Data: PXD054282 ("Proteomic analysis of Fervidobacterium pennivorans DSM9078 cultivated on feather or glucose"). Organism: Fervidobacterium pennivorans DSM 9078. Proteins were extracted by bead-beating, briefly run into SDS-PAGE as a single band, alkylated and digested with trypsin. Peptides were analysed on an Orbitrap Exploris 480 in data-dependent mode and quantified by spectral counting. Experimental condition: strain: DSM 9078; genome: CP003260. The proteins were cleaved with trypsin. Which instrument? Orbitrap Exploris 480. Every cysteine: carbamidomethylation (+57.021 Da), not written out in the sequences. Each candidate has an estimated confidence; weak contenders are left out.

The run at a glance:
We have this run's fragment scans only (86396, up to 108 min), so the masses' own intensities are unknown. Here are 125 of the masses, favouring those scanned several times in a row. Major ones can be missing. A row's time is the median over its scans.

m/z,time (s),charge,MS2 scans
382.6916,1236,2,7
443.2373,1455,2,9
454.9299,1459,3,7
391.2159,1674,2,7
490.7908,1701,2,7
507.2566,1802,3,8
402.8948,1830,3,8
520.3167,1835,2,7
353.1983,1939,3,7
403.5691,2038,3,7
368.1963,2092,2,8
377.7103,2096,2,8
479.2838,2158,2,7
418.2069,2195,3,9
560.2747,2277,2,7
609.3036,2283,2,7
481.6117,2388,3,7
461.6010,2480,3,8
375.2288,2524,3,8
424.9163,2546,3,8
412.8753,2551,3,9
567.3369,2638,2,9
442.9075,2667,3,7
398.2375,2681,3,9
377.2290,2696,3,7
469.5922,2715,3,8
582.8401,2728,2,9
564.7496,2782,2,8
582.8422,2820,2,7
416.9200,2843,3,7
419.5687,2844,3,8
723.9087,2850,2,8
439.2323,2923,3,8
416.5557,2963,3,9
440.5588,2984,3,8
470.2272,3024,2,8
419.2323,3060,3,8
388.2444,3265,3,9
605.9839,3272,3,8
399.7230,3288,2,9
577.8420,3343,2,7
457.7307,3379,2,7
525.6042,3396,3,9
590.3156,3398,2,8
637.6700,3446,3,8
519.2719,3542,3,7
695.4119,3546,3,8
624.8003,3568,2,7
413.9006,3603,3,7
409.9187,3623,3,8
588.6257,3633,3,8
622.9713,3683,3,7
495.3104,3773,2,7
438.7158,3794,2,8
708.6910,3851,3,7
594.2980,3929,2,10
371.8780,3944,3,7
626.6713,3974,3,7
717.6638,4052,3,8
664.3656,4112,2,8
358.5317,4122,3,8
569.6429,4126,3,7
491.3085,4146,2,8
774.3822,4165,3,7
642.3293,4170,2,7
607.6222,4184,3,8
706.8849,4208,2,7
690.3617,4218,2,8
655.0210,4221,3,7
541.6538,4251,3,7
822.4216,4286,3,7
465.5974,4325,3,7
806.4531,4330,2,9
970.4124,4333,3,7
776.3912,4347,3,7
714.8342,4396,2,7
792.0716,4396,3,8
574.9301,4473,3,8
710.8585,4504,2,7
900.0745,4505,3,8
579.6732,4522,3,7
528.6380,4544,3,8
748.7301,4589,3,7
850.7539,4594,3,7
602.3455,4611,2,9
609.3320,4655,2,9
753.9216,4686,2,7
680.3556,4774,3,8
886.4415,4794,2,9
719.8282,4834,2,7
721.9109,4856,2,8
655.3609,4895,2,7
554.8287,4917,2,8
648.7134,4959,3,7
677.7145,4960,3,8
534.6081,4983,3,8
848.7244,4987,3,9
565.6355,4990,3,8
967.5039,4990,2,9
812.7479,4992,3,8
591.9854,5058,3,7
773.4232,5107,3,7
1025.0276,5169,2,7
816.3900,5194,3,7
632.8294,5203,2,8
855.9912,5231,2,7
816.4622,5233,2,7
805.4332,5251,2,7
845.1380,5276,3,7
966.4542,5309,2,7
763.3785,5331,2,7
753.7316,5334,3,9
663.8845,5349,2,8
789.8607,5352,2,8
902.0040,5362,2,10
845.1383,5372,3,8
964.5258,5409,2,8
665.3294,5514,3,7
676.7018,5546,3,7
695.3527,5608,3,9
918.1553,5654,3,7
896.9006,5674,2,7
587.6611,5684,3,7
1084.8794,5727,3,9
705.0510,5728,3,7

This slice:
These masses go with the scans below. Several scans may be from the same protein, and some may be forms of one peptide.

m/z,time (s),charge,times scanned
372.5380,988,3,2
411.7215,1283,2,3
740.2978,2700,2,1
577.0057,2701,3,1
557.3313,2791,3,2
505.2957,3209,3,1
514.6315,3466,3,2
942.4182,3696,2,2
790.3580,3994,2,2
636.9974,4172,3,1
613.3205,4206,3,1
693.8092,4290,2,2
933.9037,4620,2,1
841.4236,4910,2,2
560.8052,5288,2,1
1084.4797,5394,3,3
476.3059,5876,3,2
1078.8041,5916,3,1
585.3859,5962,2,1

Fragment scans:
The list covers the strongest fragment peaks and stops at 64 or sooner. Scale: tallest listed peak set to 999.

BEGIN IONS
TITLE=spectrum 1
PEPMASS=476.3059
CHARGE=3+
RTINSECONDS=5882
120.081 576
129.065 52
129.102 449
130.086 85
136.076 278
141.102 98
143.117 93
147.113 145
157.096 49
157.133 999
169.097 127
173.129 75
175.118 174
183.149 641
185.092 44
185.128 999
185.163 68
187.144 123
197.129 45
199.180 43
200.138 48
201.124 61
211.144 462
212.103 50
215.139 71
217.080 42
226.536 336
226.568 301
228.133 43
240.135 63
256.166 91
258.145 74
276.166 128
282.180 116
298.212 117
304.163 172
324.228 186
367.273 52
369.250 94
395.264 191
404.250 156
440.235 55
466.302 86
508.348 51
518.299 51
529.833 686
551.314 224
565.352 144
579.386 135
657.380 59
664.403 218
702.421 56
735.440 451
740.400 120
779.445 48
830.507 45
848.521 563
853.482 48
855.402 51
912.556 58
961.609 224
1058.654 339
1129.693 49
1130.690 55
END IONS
Annotated peaks: 120.081 = imm(F), 129.102 = y1-H2O, 130.086 = y1-NH3, 141.102 = int. AP-CO, 147.113 = y1, 157.133 = a2, 169.097 = int. AP, 183.149 = int. PL-CO, 185.128 = b2, 211.144 = int. PL, 256.166 = int. ALA, 258.145 = y2-H2O, 276.166 = y4^2, 282.180 = int. LAP, 298.212 = b3, 324.228 = int. PLL, 369.250 = b4, 395.264 = int. LAPL, 404.250 = y3, 466.302 = b5, 508.348 = int. PLLAL, 518.299 = int. LFKE, 529.833 = y9^2, 551.314 = y4, 565.352 = y10^2, 579.386 = b6, 664.403 = y5, 735.440 = y6, 830.507 = y7-H2O, 848.521 = y7, 961.609 = y8, 1058.654 = y9, 1129.693 = y10, 1130.690 = y10 isotope
Peptide call: IALAPLLALFKEK
How sure: very strong, 99%
Protein: Esterase/lipase (Ferpe_1187, H9UCN7)

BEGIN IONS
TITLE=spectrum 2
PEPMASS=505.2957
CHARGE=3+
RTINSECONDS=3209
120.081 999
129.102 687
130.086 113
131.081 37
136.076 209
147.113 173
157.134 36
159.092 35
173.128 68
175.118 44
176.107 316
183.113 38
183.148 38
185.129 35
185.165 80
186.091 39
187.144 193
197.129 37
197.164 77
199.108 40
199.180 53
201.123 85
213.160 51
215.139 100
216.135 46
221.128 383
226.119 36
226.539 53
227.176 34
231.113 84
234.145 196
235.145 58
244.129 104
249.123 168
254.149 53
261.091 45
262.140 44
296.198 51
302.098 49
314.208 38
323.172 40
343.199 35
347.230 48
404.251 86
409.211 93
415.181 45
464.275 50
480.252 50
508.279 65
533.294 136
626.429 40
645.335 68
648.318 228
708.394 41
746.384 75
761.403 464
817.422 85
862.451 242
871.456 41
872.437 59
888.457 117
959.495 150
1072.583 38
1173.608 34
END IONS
Annotated peaks: 120.081 = imm(F), 129.102 = y1-H2O, 130.086 = y1-NH3, 147.113 = y1, 244.129 = y2-H2O, 262.140 = y2, 296.198 = int. LVT-H2O, 314.208 = int. LVT, 323.172 = y5^2, 409.211 = y3, 480.252 = y9^2, 508.279 = y4, 626.429 = b6, 645.335 = y5, 746.384 = y6, 817.422 = y7, 888.457 = y8, 959.495 = y9, 1072.583 = y10
Peptide call: KLVTLAAATHVFDK
How sure: very strong, 99%
Protein: Esterase/lipase (Ferpe_1187, H9UCN7)
Another precursor seems to contribute: FTLDEGLSK (2+), giving 234.145 = y2, 249.123 = b2, 347.230 = y3, 404.251 = y4, 533.294 = y5, 648.318 = y6, 761.403 = y7, 862.451 = y8

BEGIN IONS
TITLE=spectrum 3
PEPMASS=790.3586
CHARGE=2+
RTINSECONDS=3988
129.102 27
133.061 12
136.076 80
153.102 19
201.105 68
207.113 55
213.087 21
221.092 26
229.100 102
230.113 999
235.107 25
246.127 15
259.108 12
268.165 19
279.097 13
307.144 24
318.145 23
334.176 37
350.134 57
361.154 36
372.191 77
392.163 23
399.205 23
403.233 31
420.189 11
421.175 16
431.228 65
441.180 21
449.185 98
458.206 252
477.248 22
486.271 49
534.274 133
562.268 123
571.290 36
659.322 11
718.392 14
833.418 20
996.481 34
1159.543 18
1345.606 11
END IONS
Annotated peaks: 129.102 = y1-H2O, 136.076 = imm(Y), 207.113 = a2, 235.107 = b2, 307.144 = y2, 350.134 = b3, 421.175 = b4, 477.248 = y4, 718.392 = y6, 833.418 = y7, 996.481 = y8, 1159.543 = y9, 1345.606 = y11
Peptide call: AYDAYYDLQGICK
How sure: strong, 90%
Protein: Esterase/lipase (Ferpe_1187, H9UCN7)

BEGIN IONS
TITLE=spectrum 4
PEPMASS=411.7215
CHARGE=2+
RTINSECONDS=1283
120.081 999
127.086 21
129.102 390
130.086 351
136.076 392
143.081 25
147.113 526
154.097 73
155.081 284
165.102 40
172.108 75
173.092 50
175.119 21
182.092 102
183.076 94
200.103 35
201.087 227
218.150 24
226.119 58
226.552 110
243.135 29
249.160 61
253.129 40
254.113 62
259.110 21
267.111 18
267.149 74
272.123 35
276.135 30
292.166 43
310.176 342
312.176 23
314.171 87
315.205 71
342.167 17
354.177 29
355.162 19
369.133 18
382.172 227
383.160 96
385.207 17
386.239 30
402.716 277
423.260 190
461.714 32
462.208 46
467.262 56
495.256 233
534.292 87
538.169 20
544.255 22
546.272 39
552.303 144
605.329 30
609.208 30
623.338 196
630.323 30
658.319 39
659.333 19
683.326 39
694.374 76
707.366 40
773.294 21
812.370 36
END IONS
Annotated peaks: 129.102 = y1-H2O, 130.086 = y1-NH3, 136.076 = imm(Y), 143.081 = int. AA, 147.113 = y1, 172.108 = a2, 173.092 = int. AE-CO, 182.092 = b2-H2O, 183.076 = b2-NH3, 200.103 = b2, 201.087 = int. AE, 243.135 = int. EL, 253.129 = b3-H2O, 254.113 = b3-NH3, 272.123 = int. AAE, 292.166 = y2-H2O, 310.176 = y2, 312.176 = y5^2, 314.171 = int. AEL, 382.172 = b4-H2O, 383.160 = b4-NH3, 385.207 = int. AAEL, 402.716 = prec-H2O^2, 423.260 = y3, 495.256 = b5-H2O, 534.292 = y4-H2O, 552.303 = y4, 605.329 = y5-H2O, 623.338 = y5, 658.319 = b6-H2O, 694.374 = y6
Peptide call: QAAELYK
How sure: very strong, 99%
Protein: Esterase/lipase (Ferpe_1187, H9UCN7)

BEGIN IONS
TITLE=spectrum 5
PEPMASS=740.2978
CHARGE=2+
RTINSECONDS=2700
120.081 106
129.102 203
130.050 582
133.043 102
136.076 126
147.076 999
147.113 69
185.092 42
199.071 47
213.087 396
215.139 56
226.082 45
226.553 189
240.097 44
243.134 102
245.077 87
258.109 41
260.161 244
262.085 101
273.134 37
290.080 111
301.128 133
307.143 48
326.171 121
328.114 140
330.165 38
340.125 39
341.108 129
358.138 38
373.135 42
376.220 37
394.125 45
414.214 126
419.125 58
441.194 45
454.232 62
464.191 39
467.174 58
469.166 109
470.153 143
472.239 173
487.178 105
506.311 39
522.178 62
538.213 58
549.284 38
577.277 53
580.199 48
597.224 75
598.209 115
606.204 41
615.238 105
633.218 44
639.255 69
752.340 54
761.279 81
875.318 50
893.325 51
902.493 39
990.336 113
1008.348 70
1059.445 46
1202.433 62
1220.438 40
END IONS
Annotated peaks: 130.050 = y1-NH3, 136.076 = imm(Y), 147.076 = y1, 185.092 = int. DP-CO, 213.087 = int. DP, 226.082 = b2-NH3, 240.097 = int. EQ-H2O, 243.134 = y2-NH3, 245.077 = int. DE, 258.109 = int. EQ, 260.161 = y2, 326.171 = int. PDL, 328.114 = int. DDP, 340.125 = b3-H2O, 341.108 = b3-NH3, 358.138 = b3, 373.135 = int. DEQ, 394.125 = int. YDD, 454.232 = y4-H2O, 469.166 = b4-H2O, 470.153 = b4-NH3, 472.239 = y4, 487.178 = b4, 597.224 = b5-H2O, 598.209 = b5-NH3, 615.238 = b5, 761.279 = b6-NH3, 875.318 = b7-H2O, 893.325 = b7, 990.336 = b8-H2O, 1008.348 = b8, 1202.433 = b10-H2O, 1220.438 = b10
Peptide call: QNDEQYDDPDLQ
How sure: very strong, 99%
Protein: Esterase/lipase (Ferpe_1187, H9UCN7)

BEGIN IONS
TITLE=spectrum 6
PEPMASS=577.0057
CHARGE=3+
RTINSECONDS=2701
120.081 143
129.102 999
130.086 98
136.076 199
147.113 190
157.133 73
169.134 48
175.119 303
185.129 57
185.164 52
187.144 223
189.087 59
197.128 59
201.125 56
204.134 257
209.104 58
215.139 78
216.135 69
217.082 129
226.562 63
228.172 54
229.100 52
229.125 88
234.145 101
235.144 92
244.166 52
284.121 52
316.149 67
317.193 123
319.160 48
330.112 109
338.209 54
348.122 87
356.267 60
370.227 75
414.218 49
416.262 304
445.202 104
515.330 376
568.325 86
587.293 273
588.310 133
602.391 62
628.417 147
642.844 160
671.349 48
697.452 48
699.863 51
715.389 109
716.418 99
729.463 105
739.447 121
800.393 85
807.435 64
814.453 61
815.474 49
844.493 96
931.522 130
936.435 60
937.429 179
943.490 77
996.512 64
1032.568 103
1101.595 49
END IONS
Annotated peaks: 129.102 = b2^2, 175.119 = y1, 317.193 = y3, 356.267 = b3, 416.262 = y4, 515.330 = y5, 628.417 = y6, 729.463 = y7, 844.493 = y8, 931.522 = y9, 1032.568 = y10, 1101.595 = b10
Peptide call: KKVPMITSDTLVVAAR
How sure: very strong, 99%
Protein: Esterase/lipase (Ferpe_1187, H9UCN7)

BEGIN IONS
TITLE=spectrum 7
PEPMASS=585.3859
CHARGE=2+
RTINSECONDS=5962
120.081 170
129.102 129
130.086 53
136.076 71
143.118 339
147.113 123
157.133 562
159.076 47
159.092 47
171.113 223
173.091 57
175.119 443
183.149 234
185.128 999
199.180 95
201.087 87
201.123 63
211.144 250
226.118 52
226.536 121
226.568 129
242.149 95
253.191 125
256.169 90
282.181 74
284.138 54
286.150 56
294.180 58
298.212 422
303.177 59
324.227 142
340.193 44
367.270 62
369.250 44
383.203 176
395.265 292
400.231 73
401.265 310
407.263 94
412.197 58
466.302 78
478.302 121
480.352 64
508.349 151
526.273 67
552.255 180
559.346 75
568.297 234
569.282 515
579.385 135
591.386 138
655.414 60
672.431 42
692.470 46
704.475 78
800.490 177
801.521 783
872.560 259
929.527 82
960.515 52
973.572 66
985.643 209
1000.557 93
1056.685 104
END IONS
Compared with scan 1, the neutral mass is about 257.14 Da lighter. Recurring here: that scan's b2, b3, b4, b5, b6 and y1. Moved by the same mass: that scan's y4 to 294.180 (y2 here), y5 to 407.263 (y3 here), y6 to 478.302 (y4 here), y7 to 591.386 (y5 here), y8 to 704.475 (y6 here).
Annotated peaks: 120.081 = imm(F), 129.102 = y1-H2O, 130.086 = y1-NH3, 147.113 = y1, 157.133 = a2, 183.149 = int. PL-CO, 185.128 = b2, 211.144 = int. PL, 282.181 = int. LAP, 294.180 = y2, 298.212 = b3, 324.227 = int. PLL, 369.250 = b4, 395.265 = int. LAPL, 401.265 = y7^2, 407.263 = y3, 466.302 = b5, 478.302 = y4, 508.349 = int. PLLAL, 579.385 = b6, 591.386 = y5, 655.414 = int. PLLALF, 692.470 = b7, 704.475 = y6, 801.521 = y7, 872.560 = y8, 985.643 = y9, 1056.685 = y10
Peptide call: IALAPLLALFK
How sure: very strong, 99%
Protein: Esterase/lipase (Ferpe_1187, H9UCN7)

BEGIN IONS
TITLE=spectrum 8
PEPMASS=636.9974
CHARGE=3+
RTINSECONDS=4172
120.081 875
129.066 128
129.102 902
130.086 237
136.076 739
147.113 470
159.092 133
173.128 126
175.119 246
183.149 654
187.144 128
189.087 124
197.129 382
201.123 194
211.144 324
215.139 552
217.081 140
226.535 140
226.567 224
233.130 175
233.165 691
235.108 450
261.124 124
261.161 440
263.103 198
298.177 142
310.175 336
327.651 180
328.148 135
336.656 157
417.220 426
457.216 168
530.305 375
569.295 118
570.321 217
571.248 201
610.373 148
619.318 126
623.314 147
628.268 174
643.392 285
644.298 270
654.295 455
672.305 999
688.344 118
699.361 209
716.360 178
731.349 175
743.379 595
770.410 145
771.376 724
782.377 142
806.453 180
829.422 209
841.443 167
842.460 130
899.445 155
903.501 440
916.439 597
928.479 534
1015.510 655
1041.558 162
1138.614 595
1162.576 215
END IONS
Annotated peaks: 120.081 = imm(F), 129.102 = y1-H2O, 130.086 = y1-NH3, 136.076 = imm(Y), 147.113 = y1, 298.177 = int. TVP, 310.175 = y2, 327.651 = b6-H2O^2, 328.148 = b6-NH3^2, 336.656 = b6^2, 457.216 = b4, 569.295 = int. PLSAAE, 570.321 = y4, 571.248 = b5, 654.295 = b6-H2O, 672.305 = b6, 699.361 = y5, 743.379 = a7, 770.410 = y6, 771.376 = b7, 841.443 = y7, 928.479 = y8, 1041.558 = y9, 1138.614 = y10
Peptide call: ARNDNTVPLSAAEFIYK
How sure: very strong, 99%
Protein: Esterase/lipase (Ferpe_1187, H9UCN7)

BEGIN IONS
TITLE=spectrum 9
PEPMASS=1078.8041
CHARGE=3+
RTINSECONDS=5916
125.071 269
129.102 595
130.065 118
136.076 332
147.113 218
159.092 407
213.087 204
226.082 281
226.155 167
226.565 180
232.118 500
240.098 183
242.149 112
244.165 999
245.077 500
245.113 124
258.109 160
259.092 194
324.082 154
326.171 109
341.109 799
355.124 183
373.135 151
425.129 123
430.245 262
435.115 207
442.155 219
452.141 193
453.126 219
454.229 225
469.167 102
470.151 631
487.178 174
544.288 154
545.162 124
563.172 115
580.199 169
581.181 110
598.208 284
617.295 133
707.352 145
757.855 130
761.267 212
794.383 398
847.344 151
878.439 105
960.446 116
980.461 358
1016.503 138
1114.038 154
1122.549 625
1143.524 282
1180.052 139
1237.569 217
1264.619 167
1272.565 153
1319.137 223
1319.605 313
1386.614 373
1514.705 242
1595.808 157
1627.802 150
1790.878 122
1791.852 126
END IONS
Annotated peaks: 129.102 = y1-H2O, 136.076 = imm(Y), 147.113 = y1, 159.092 = imm(W), 213.087 = int. DP, 226.082 = b2, 226.155 = y2-H2O, 240.098 = int. EQ-H2O, 242.149 = int. LQ, 244.165 = y2, 245.077 = int. DE, 258.109 = int. EQ, 324.082 = b3-NH3, 326.171 = int. PDL, 341.109 = b3, 355.124 = int. DEQ-H2O, 373.135 = int. DEQ, 430.245 = y3, 442.155 = a4, 452.141 = b4-H2O, 453.126 = b4-NH3, 454.229 = int. PDLQ, 470.151 = b4, 487.178 = int. NDEQ, 544.288 = y4, 580.199 = b5-H2O, 581.181 = b5-NH3, 598.208 = b5, 617.295 = int. PDLQY, 707.352 = y5, 757.855 = y11^2, 761.267 = b6, 794.383 = y6, 980.461 = y7, 1016.503 = y15^2, 1114.038 = y17-NH3^2, 1122.549 = y17^2, 1143.524 = y8, 1180.052 = y18^2, 1237.569 = y19^2, 1272.565 = y9, 1386.614 = y10, 1514.705 = y11, 1627.802 = y12
Peptide call: (-17.03)-QNDEQYDDPDLQYLKNEYWSYNWPK
How sure: very strong, 99%
Protein: Esterase/lipase (Ferpe_1187, H9UCN7)

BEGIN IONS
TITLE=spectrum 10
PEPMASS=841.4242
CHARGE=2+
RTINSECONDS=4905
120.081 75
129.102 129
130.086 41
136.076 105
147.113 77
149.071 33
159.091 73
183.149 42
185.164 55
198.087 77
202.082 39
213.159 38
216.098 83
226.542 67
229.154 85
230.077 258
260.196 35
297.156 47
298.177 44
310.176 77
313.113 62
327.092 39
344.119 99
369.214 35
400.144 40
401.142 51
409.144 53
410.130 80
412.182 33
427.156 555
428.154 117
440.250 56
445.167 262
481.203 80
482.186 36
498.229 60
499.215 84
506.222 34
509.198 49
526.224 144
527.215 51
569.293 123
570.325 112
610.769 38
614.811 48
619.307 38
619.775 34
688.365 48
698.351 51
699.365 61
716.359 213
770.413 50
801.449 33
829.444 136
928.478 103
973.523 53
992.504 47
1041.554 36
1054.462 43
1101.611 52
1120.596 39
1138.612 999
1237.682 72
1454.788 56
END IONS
Compared with scan 8, the neutral mass is about 227.14 Da lighter. Recurring here: that scan's y1, y2, y4, y5, y6, y8, y9 and y10. Shifted by that mass: scan 8's b4 to 230.077 (b2 here), b5 to 344.119 (b3 here), b6 to 445.167 (b4 here).
Annotated peaks: 120.081 = imm(F), 129.102 = y1-H2O, 130.086 = y1-NH3, 136.076 = imm(Y), 147.113 = y1, 198.087 = int. NT-H2O, 202.082 = a2, 216.098 = int. NT, 230.077 = b2, 298.177 = int. TVP, 310.176 = y2, 327.092 = b3-NH3, 344.119 = b3, 369.214 = int. PLSA, 427.156 = b4-H2O, 440.250 = int. PLSAA, 445.167 = b4, 526.224 = b5-H2O, 569.293 = int. PLSAAE, 570.325 = y4, 699.365 = y5, 770.413 = y6, 928.478 = y8, 1041.554 = y9, 1120.596 = y10-H2O, 1138.612 = y10, 1237.682 = y11
Peptide call: NDNTVPLSAAEFIYK
How sure: very strong, 99%
Protein: Esterase/lipase (Ferpe_1187, H9UCN7)

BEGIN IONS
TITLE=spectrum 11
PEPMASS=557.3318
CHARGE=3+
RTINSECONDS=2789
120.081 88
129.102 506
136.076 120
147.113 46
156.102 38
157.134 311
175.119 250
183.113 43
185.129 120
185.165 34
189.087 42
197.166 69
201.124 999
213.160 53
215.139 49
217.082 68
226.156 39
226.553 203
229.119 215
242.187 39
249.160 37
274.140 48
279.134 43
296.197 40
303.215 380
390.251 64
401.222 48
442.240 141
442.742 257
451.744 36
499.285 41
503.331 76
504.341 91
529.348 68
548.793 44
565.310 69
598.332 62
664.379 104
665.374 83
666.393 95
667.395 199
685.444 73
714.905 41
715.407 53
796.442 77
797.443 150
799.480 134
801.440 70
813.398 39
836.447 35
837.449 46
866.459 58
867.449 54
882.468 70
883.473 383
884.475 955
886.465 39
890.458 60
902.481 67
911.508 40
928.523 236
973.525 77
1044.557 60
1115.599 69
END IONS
Against scan 2, the neutral mass is about 156.11 Da heavier. Moved by the same mass, divided by the ion's charge: scan 2's y1 to 303.215 (y2 here), y3 to 565.310 (y4 here), y4 to 664.379 (y5 here), y5 to 801.440 (y6 here), y5^2 to 401.222 (y6^2 here).
Annotated peaks: 120.081 = imm(F), 175.119 = y1, 242.187 = b2, 303.215 = y2, 401.222 = y6^2, 442.742 = y7-H2O^2, 451.744 = y7^2, 565.310 = y4, 664.379 = y5, 665.374 = y12^2, 714.905 = y13^2, 715.407 = y13^2 isotope, 801.440 = y6, 884.475 = y7-H2O, 902.481 = y7, 973.525 = y8, 1044.557 = y9, 1115.599 = y10
Peptide call: KLVTLAAATHVFDKR
How sure: very strong, 99%
Protein: Esterase/lipase (Ferpe_1187, H9UCN7)

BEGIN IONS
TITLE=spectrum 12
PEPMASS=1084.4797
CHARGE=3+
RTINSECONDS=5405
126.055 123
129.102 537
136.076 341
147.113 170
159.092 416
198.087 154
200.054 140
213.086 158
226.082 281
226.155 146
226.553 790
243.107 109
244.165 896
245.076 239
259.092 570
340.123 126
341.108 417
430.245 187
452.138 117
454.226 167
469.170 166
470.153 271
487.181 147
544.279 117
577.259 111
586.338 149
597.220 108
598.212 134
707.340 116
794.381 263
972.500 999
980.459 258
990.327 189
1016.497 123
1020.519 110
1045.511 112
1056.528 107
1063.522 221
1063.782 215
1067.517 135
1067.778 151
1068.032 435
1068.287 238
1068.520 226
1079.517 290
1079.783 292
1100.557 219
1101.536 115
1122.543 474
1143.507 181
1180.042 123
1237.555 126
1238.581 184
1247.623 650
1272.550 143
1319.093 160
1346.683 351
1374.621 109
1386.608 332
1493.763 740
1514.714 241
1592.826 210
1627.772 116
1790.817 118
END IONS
Relative to scan 9, this peptide measures about 17.03 Da heavier. Recurring here: scan 9's y9, y10, y11, y12, y15^2, y17^2, y18^2 and y19^2. Moved by the same mass: scan 9's b2 to 243.107, b4 to 487.181.
Annotated peaks: 129.102 = y1-H2O, 136.076 = imm(Y), 147.113 = y1, 159.092 = imm(W), 213.086 = int. DP, 226.082 = b2-NH3, 226.155 = y2-H2O, 243.107 = b2, 244.165 = y2, 245.076 = int. DE, 340.123 = b3-H2O, 341.108 = b3-NH3, 430.245 = y3, 454.226 = int. PDLQ, 469.170 = b4-H2O, 470.153 = b4-NH3, 487.181 = b4, 544.279 = y4, 597.220 = b5-H2O, 598.212 = b5-NH3, 707.340 = y5, 794.381 = y6, 980.459 = y7, 990.327 = b8-H2O, 1016.497 = y15^2, 1122.543 = y17^2, 1143.507 = y8, 1180.042 = y18^2, 1237.555 = y19^2, 1272.550 = y9, 1319.093 = y20^2, 1374.621 = y21-NH3^2, 1386.608 = y10, 1514.714 = y11, 1627.772 = y12
Peptide call: QNDEQYDDPDLQYLKNEYWSYNWPK
How sure: very strong, 99%
Protein: Esterase/lipase (Ferpe_1187, H9UCN7)
Another precursor seems to contribute: IEGNYVFVFQPAEETIGGAK (2+), giving 577.259 = b5, 972.500 = y10, 1100.557 = y11, 1247.623 = y12, 1346.683 = y13, 1493.763 = y14, 1592.826 = y15

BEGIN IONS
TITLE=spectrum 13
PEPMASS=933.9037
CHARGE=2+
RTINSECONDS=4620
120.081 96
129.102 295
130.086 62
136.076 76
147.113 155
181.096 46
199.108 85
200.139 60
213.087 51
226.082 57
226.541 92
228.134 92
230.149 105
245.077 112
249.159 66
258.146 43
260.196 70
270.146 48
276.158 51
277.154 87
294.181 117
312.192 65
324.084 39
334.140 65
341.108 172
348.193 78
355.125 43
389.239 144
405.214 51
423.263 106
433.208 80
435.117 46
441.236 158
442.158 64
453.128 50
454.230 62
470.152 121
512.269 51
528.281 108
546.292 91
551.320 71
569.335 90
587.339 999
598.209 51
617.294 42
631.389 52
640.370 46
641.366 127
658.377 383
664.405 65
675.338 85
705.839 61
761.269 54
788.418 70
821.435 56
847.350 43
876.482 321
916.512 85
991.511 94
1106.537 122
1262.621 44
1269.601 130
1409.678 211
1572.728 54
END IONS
Compared with scan 9, the neutral mass is about 1367.60 Da lighter. Shared peaks include that scan's b2, b3, b4, b5, b6 and y1. Moved by the same mass: that scan's y12 to 260.196 (y2 here).
Annotated peaks: 129.102 = y1-H2O, 130.086 = y1-NH3, 136.076 = imm(Y), 147.113 = y1, 226.082 = b2, 260.196 = y2, 324.084 = b3-NH3, 341.108 = b3, 405.214 = int. LQY, 423.263 = y3, 442.158 = a4, 453.128 = b4-NH3, 454.230 = int. PDLQ, 470.152 = b4, 551.320 = y4, 598.209 = b5, 617.294 = int. PDLQY, 664.405 = y5, 761.269 = b6, 876.482 = y7, 991.511 = y8, 1106.537 = y9, 1269.601 = y10
Peptide call: (-17.03)-QNDEQYDDPDLQYLK
How sure: very strong, 99%
Protein: Esterase/lipase (Ferpe_1187, H9UCN7)

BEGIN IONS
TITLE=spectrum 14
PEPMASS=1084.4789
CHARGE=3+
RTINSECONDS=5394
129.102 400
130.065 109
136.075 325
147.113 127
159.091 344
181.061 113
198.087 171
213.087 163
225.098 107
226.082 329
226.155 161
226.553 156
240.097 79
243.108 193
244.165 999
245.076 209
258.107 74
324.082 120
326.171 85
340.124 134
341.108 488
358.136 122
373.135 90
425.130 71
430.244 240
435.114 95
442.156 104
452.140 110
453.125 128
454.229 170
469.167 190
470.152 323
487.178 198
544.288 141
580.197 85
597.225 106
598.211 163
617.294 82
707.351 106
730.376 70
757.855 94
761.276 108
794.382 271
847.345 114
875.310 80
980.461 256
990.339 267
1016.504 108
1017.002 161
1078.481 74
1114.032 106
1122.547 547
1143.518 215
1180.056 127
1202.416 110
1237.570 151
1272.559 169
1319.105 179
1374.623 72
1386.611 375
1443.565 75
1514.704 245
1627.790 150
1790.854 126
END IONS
The same precursor as scan 12 and at about the same time. The peaks in common include scan 12's y10, y11, y12, y15^2, y17^2, y18^2, y19^2 and y20^2.
Annotated peaks: 129.102 = y1-H2O, 136.075 = imm(Y), 147.113 = y1, 159.091 = imm(W), 213.087 = int. DP, 225.098 = b2-H2O, 226.082 = b2-NH3, 226.155 = y2-H2O, 240.097 = int. EQ-H2O, 243.108 = b2, 244.165 = y2, 245.076 = int. DE, 258.107 = int. EQ, 326.171 = int. PDL, 340.124 = b3-H2O, 341.108 = b3-NH3, 358.136 = b3, 373.135 = int. DEQ, 430.244 = y3, 454.229 = int. PDLQ, 469.167 = b4-H2O, 470.152 = b4-NH3, 487.178 = b4, 544.288 = y4, 597.225 = b5-H2O, 598.211 = b5-NH3, 617.294 = int. PDLQY, 707.351 = y5, 730.376 = int. PDLQYL, 757.855 = y11^2, 761.276 = b6-NH3, 794.382 = y6, 875.310 = b7-H2O, 980.461 = y7, 990.339 = b8-H2O, 1016.504 = y15^2, 1017.002 = y15^2 isotope, 1078.481 = prec-H2O^3, 1114.032 = y17-NH3^2, 1122.547 = y17^2, 1143.518 = y8, 1180.056 = y18^2, 1202.416 = b10-H2O, 1237.570 = y19^2, 1272.559 = y9, 1319.105 = y20^2, 1374.623 = y21-NH3^2, 1386.611 = y10, 1443.565 = b12-H2O, 1514.704 = y11, 1627.790 = y12, 1790.854 = y13
Peptide call: QNDEQYDDPDLQYLKNEYWSYNWPK
How sure: very strong, 99%
Protein: Esterase/lipase (Ferpe_1187, H9UCN7)

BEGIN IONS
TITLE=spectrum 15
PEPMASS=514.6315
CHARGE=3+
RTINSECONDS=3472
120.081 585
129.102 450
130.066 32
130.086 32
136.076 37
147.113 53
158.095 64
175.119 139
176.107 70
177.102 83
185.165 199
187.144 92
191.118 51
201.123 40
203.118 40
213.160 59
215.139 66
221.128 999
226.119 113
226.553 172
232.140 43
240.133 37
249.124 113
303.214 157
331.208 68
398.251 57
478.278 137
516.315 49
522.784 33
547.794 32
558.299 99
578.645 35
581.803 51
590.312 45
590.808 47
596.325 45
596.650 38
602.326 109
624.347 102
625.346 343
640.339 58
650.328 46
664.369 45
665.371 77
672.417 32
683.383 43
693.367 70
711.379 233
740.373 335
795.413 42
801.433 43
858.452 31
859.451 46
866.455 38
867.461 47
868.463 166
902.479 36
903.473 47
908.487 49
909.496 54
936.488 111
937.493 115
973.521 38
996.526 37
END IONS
Relative to scan 11, the neutral mass is about 128.10 Da lighter. Shared peaks include that scan's y1, y2, y5, y6, y7, y8 and y12^2.
Annotated peaks: 120.081 = imm(F), 158.095 = y1-NH3, 175.119 = y1, 185.165 = a2, 213.160 = b2, 303.214 = y2, 522.784 = y9^2, 558.299 = y10^2, 664.369 = y5, 665.371 = y12^2, 801.433 = y6, 902.479 = y7, 973.521 = y8
Peptide call: LVTLAAATHVFDKR
How sure: very strong, 99%
Protein: Esterase/lipase (Ferpe_1187, H9UCN7)

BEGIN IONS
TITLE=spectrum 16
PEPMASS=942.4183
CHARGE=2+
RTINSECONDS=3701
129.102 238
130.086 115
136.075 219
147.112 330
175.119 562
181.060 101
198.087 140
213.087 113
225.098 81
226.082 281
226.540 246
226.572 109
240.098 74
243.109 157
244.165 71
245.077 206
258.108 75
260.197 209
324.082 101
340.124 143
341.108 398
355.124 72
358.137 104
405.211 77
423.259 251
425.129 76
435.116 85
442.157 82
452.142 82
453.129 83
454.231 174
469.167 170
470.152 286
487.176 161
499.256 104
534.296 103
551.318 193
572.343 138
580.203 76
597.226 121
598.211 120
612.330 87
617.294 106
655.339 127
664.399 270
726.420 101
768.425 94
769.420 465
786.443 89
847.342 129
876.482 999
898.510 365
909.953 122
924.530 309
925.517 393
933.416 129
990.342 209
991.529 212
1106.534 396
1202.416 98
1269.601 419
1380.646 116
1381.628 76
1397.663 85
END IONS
Against scan 13, this peptide measures about 17.03 Da heavier. Recurring here: that scan's y2, y3, y4, y5, y7, y8, y9 and y10. Moved by the same mass: that scan's b2 to 243.109, b3 to 358.137, b4 to 487.176.
Annotated peaks: 129.102 = y1-H2O, 130.086 = y1-NH3, 136.075 = imm(Y), 147.112 = y1, 213.087 = int. DP, 225.098 = b2-H2O, 226.082 = b2-NH3, 240.098 = int. EQ-H2O, 243.109 = b2, 245.077 = int. DE, 258.108 = int. EQ, 260.197 = y2, 340.124 = b3-H2O, 341.108 = b3-NH3, 358.137 = b3, 405.211 = int. LQY, 423.259 = y3, 454.231 = int. PDLQ, 469.167 = b4-H2O, 470.152 = b4-NH3, 487.176 = b4, 534.296 = y4-NH3, 551.318 = y4, 597.226 = b5-H2O, 598.211 = b5-NH3, 617.294 = int. PDLQY, 664.399 = y5, 876.482 = y7, 933.416 = prec-H2O^2, 990.342 = b8-H2O, 991.529 = y8, 1106.534 = y9, 1202.416 = b10-H2O, 1269.601 = y10, 1380.646 = y11-NH3, 1397.663 = y11
Peptide call: QNDEQYDDPDLQYLK
How sure: very strong, 99%
Protein: Esterase/lipase (Ferpe_1187, H9UCN7)

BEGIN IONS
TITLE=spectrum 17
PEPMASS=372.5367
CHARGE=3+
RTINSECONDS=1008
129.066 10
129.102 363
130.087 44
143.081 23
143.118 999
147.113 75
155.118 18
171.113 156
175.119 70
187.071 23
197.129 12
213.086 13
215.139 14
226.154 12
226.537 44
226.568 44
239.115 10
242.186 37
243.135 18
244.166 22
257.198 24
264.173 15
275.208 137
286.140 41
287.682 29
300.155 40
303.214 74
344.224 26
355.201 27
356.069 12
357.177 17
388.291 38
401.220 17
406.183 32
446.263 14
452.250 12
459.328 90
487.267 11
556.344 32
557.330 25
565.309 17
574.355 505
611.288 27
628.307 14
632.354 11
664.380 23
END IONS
Against scan 15, the neutral mass is about 426.28 Da lighter. Recurring here: scan 15's y1, y2 and y5.
Annotated peaks: 143.081 = b2, 175.119 = y1, 303.214 = y2, 401.220 = y6^2, 487.267 = y8^2, 565.309 = y4, 664.380 = y5
Peptide call: AAATHVFDKR
How sure: moderate, 80%
Close rivals: other (very weak, 20%)
Protein: Esterase/lipase (Ferpe_1187, H9UCN7), if the peptide is right

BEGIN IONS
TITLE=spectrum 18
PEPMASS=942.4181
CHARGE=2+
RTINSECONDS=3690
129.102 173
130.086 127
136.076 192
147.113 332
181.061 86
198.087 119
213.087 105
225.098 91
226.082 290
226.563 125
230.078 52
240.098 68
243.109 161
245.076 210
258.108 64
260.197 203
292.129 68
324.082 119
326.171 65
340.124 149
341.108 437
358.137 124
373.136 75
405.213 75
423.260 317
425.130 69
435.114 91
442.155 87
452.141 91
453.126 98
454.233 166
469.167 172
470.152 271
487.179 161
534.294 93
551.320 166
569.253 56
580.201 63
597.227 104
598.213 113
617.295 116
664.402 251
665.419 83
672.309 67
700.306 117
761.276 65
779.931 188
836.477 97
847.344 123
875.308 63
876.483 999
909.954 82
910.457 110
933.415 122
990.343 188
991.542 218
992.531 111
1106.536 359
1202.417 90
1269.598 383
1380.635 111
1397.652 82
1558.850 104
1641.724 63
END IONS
The same precursor as scan 16 and at about the same time. Shared peaks include scan 16's y2, y3, y4, y5, y7, y9, y10 and y11.
Annotated peaks: 129.102 = y1-H2O, 130.086 = y1-NH3, 136.076 = imm(Y), 147.113 = y1, 213.087 = int. DP, 225.098 = b2-H2O, 226.082 = b2-NH3, 230.078 = int. ND, 240.098 = int. EQ-H2O, 243.109 = b2, 245.076 = int. DE, 258.108 = int. EQ, 260.197 = y2, 292.129 = int. QY, 326.171 = int. PDL, 340.124 = b3-H2O, 341.108 = b3-NH3, 358.137 = b3, 373.136 = int. DEQ, 405.213 = int. LQY, 423.260 = y3, 454.233 = int. PDLQ, 469.167 = b4-H2O, 470.152 = b4-NH3, 487.179 = b4, 534.294 = y4-NH3, 551.320 = y4, 597.227 = b5-H2O, 598.213 = b5-NH3, 617.295 = int. PDLQY, 664.402 = y5, 761.276 = b6-NH3, 876.483 = y7, 933.415 = prec-H2O^2, 990.343 = b8-H2O, 1106.536 = y9, 1202.417 = b10-H2O, 1269.598 = y10, 1380.635 = y11-NH3, 1397.652 = y11, 1641.724 = y13
Peptide call: QNDEQYDDPDLQYLK
How sure: very strong, 99%
Protein: Esterase/lipase (Ferpe_1187, H9UCN7)

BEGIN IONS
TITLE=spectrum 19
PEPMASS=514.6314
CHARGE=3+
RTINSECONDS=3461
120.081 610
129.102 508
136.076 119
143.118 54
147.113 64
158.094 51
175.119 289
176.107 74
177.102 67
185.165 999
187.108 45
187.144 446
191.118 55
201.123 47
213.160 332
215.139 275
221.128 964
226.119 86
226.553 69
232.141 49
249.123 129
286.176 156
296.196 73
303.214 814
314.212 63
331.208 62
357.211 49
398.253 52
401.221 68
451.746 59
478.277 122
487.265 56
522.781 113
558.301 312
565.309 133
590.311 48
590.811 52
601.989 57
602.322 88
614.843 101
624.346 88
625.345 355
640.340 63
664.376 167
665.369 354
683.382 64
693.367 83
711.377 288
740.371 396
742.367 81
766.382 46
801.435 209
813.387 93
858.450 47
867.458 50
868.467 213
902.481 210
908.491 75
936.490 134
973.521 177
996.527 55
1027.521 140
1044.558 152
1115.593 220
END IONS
The same precursor as scan 15 and at about the same time. The peaks in common include scan 15's y2, y5, y6, y7, y8, y9^2, y10^2 and y12^2.
Annotated peaks: 120.081 = imm(F), 158.094 = y1-NH3, 175.119 = y1, 185.165 = a2, 187.144 = int. TL-CO, 201.123 = int. VT, 213.160 = b2, 215.139 = int. TL, 286.176 = int. TLA, 296.196 = b3-H2O, 303.214 = y2, 357.211 = int. TLAA, 401.221 = y6^2, 451.746 = y7^2, 487.265 = y8^2, 522.781 = y9^2, 558.301 = y10^2, 565.309 = y4, 614.843 = y11^2, 664.376 = y5, 665.369 = y12^2, 801.435 = y6, 902.481 = y7, 973.521 = y8, 1044.558 = y9, 1115.593 = y10
Peptide call: LVTLAAATHVFDKR
How sure: very strong, 99%
Protein: Esterase/lipase (Ferpe_1187, H9UCN7)

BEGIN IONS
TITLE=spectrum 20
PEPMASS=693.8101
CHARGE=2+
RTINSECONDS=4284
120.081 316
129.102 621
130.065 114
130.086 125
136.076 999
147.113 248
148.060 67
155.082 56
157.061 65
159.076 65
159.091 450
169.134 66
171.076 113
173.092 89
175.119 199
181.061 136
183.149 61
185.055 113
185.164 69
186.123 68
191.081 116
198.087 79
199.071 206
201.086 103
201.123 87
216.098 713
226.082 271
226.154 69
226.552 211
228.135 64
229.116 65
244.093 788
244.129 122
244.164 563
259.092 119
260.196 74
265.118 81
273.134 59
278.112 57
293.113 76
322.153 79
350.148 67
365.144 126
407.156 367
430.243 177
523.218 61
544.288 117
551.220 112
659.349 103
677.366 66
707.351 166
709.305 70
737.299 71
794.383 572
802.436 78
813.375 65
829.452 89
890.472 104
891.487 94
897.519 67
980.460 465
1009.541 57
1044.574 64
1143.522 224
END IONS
Compared with scan 14, this peptide measures about 1864.81 Da lighter. The peaks in common include scan 14's y1, y2, y3, y4, y5, y6, y7 and y8.
Annotated peaks: 129.102 = y1-H2O, 130.086 = y1-NH3, 136.076 = imm(Y), 147.113 = y1, 159.091 = imm(W), 216.098 = a2, 226.082 = b2-H2O, 226.154 = y2-H2O, 244.093 = b2, 244.164 = y2, 265.118 = int. EY-CO, 278.112 = int. YN, 293.113 = int. EY, 322.153 = int. YW-CO, 350.148 = int. YW, 365.144 = int. SYN, 407.156 = b3, 430.243 = y3, 544.288 = y4, 551.220 = int. WSYN, 707.351 = y5, 794.383 = y6, 980.460 = y7, 1143.522 = y8
Peptide call: NEYWSYNWPK
How sure: very strong, 99%
Protein: Esterase/lipase (Ferpe_1187, H9UCN7)

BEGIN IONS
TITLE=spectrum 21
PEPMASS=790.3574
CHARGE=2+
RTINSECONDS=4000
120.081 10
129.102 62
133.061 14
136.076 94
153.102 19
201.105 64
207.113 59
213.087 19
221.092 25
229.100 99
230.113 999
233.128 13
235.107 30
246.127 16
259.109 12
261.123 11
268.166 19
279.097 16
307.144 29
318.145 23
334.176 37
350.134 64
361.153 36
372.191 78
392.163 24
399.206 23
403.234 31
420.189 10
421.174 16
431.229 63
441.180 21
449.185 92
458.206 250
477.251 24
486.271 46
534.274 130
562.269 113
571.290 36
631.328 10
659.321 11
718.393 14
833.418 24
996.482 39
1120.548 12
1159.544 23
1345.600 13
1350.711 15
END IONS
Same precursor as scan 3 and at about the same time. The peaks in common include scan 3's b4, y2, y4, y6, y7, y8, y9 and y11.
Annotated peaks: 129.102 = y1-H2O, 136.076 = imm(Y), 207.113 = a2, 235.107 = b2, 307.144 = y2, 350.134 = b3, 421.174 = b4, 477.251 = y4, 718.393 = y6, 833.418 = y7, 996.482 = y8, 1159.544 = y9, 1345.600 = y11
Peptide call: AYDAYYDLQGICK
How sure: strong, 90%
Protein: Esterase/lipase (Ferpe_1187, H9UCN7)

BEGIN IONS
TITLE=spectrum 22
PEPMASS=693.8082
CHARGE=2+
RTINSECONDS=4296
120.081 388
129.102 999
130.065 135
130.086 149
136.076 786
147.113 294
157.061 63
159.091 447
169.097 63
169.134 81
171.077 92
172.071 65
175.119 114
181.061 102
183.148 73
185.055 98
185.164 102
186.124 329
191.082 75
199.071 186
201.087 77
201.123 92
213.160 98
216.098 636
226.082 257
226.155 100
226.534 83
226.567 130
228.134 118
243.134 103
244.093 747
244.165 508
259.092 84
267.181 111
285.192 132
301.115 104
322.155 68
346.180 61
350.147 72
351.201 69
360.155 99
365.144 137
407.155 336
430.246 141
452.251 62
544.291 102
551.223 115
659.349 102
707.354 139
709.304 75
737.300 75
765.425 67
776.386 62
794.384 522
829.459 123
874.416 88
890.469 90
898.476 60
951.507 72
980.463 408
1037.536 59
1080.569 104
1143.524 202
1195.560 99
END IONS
Same precursor as scan 20 and at about the same time. Recurring here: that scan's y1, y2, y3, y4, y5, y6, y7 and y8.
Annotated peaks: 129.102 = y1-H2O, 130.086 = y1-NH3, 136.076 = imm(Y), 147.113 = y1, 159.091 = imm(W), 216.098 = a2, 226.082 = b2-H2O, 226.155 = y2-H2O, 244.093 = b2, 244.165 = y2, 365.144 = int. SYN, 407.155 = b3, 430.246 = y3, 544.291 = y4, 551.223 = int. WSYN, 707.354 = y5, 794.384 = y6, 980.463 = y7, 1143.524 = y8
Peptide call: NEYWSYNWPK
How sure: very strong, 99%
Protein: Esterase/lipase (Ferpe_1187, H9UCN7)
Another precursor seems to contribute: GKVIMDLQDEWNKATGFK (3+), giving 186.124 = b2, 285.192 = b3, 351.201 = y3, 452.251 = y4, 765.425 = y7, 951.507 = y8

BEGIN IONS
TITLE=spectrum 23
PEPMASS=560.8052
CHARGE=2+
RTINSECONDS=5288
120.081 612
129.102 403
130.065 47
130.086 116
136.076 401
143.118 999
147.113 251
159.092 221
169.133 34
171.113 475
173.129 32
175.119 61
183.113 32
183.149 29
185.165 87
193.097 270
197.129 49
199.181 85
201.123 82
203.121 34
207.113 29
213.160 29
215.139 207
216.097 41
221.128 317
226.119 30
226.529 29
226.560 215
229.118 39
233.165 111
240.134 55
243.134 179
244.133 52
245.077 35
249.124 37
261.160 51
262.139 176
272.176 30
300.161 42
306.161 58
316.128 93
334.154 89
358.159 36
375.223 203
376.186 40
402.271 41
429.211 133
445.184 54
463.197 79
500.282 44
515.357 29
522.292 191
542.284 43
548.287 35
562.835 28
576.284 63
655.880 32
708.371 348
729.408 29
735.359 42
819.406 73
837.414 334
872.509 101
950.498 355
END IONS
Annotated peaks: 120.081 = imm(F), 129.102 = y1-H2O, 130.086 = y1-NH3, 143.118 = a2, 147.113 = y1, 159.092 = imm(W), 171.113 = b2, 185.165 = int. VI-CO, 201.123 = int. LD-CO, 213.160 = int. VI, 215.139 = int. IE-CO, 229.118 = int. LD, 233.165 = int. FL-CO, 243.134 = int. IE, 261.160 = int. FL, 262.139 = y2, 306.161 = int. WF-CO, 316.128 = int. EW, 334.154 = int. WF, 375.223 = y3, 376.186 = int. FLD, 429.211 = int. IEW, 445.184 = int. EWF-H2O, 463.197 = int. EWF, 522.292 = y4, 576.284 = int. IEWF, 708.371 = y5, 819.406 = y6-H2O, 837.414 = y6, 950.498 = y7
Peptide call: AVIEWFLDK
How sure: very strong, 99%
Protein: Esterase/lipase (Ferpe_1187, H9UCN7)

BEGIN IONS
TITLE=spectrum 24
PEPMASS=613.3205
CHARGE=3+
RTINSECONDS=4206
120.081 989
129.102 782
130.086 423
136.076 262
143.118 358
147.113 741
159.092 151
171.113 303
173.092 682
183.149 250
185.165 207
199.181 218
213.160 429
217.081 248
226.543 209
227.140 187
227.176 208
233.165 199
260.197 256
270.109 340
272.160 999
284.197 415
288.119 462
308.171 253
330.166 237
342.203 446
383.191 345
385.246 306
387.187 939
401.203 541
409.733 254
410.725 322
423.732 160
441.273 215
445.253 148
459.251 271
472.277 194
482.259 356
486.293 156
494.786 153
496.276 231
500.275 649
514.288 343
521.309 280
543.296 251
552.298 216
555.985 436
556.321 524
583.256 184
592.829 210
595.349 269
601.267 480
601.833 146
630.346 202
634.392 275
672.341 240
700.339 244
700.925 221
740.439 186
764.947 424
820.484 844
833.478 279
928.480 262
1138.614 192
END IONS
Compared with scan 8, the neutral mass is about 71.03 Da lighter. The peaks in common include scan 8's y1, y8 and y10. Moved by the same mass: that scan's b6 to 601.267 (b5 here), b7 to 700.339 (b6 here).
Annotated peaks: 120.081 = imm(F), 129.102 = y1-H2O, 130.086 = y1-NH3, 136.076 = imm(Y), 147.113 = y1, 583.256 = b5-H2O, 601.267 = b5, 672.341 = a6, 700.339 = b6, 928.480 = y8, 1138.614 = y10
Peptide call: RNDNTVPLSAAEFIYK
How sure: weak, 60%
Close rivals: other (weak, 40%)
Protein: Esterase/lipase (Ferpe_1187, H9UCN7), if the peptide is right

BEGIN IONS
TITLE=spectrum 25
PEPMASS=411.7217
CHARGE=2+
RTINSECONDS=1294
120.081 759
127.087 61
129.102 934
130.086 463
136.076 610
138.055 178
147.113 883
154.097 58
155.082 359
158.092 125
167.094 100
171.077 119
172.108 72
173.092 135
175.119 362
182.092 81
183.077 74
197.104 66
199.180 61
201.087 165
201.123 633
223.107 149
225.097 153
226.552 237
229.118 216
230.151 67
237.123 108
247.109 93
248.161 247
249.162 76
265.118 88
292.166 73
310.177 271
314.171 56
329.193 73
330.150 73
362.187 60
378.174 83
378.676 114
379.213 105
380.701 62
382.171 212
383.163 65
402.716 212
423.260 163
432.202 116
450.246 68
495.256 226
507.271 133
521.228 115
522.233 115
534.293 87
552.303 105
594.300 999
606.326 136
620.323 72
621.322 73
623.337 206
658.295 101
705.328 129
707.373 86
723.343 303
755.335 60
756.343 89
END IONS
The same precursor as scan 4 and at about the same time. Recurring here: scan 4's y1, y2, y3, y4 and y5.
Annotated peaks: 129.102 = y1-H2O, 130.086 = y1-NH3, 136.076 = imm(Y), 147.113 = y1, 172.108 = a2, 182.092 = b2-H2O, 183.077 = b2-NH3, 292.166 = y2-H2O, 310.177 = y2, 314.171 = int. AEL, 382.171 = b4-H2O, 402.716 = prec-H2O^2, 423.260 = y3, 495.256 = b5-H2O, 534.293 = y4-H2O, 552.303 = y4, 623.337 = y5
Peptide call: QAAELYK
How sure: very strong, 99%
Protein: Esterase/lipase (Ferpe_1187, H9UCN7)
Another precursor seems to contribute: VESGAFGR (2+), giving 175.119 = y1, 229.118 = b2, 450.246 = y4, 507.271 = y5, 594.300 = y6, 723.343 = y7

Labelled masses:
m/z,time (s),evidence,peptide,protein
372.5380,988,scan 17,AAATHVFDKR (uncertain),"Esterase/lipase (H9UCN7), if the peptide is right"
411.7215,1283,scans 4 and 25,QAAELYK,Esterase/lipase (H9UCN7)
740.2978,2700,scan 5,QNDEQYDDPDLQ,Esterase/lipase (H9UCN7)
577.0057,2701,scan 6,KKVPMITSDTLVVAAR,Esterase/lipase (H9UCN7)
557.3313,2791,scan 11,KLVTLAAATHVFDKR,Esterase/lipase (H9UCN7)
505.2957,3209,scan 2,KLVTLAAATHVFDK,Esterase/lipase (H9UCN7)
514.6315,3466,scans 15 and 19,LVTLAAATHVFDKR,Esterase/lipase (H9UCN7)
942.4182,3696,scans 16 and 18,QNDEQYDDPDLQYLK,Esterase/lipase (H9UCN7)
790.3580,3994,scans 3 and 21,AYDAYYDLQGICK,Esterase/lipase (H9UCN7)
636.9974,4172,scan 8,ARNDNTVPLSAAEFIYK,Esterase/lipase (H9UCN7)
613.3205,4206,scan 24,RNDNTVPLSAAEFIYK (uncertain),"Esterase/lipase (H9UCN7), if the peptide is right"
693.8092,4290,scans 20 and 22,NEYWSYNWPK,Esterase/lipase (H9UCN7)
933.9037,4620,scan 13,(-17.03)-QNDEQYDDPDLQYLK,Esterase/lipase (H9UCN7)
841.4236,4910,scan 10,NDNTVPLSAAEFIYK,Esterase/lipase (H9UCN7)
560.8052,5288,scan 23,AVIEWFLDK,Esterase/lipase (H9UCN7)
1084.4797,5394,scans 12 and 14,QNDEQYDDPDLQYLKNEYWSYNWPK,Esterase/lipase (H9UCN7)
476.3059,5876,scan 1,IALAPLLALFKEK,Esterase/lipase (H9UCN7)
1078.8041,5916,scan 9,(-17.03)-QNDEQYDDPDLQYLKNEYWSYNWPK,Esterase/lipase (H9UCN7)
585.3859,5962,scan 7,IALAPLLALFK,Esterase/lipase (H9UCN7)

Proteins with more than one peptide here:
- Scans 1, 2, 3, 4, 5, 6, 7, 8, 9, 10, 11, 12, 13, 14, 15, 16, 18, 19, 20, 21, 22, 23 and 25: 15 peptides of Esterase/lipase (Ferpe_1187, H9UCN7). These scans cover residues 78-90, 115-142, 146-177, 184-214 and 245-253 of its 253 residues. Scans 17 and 24 may belong here too.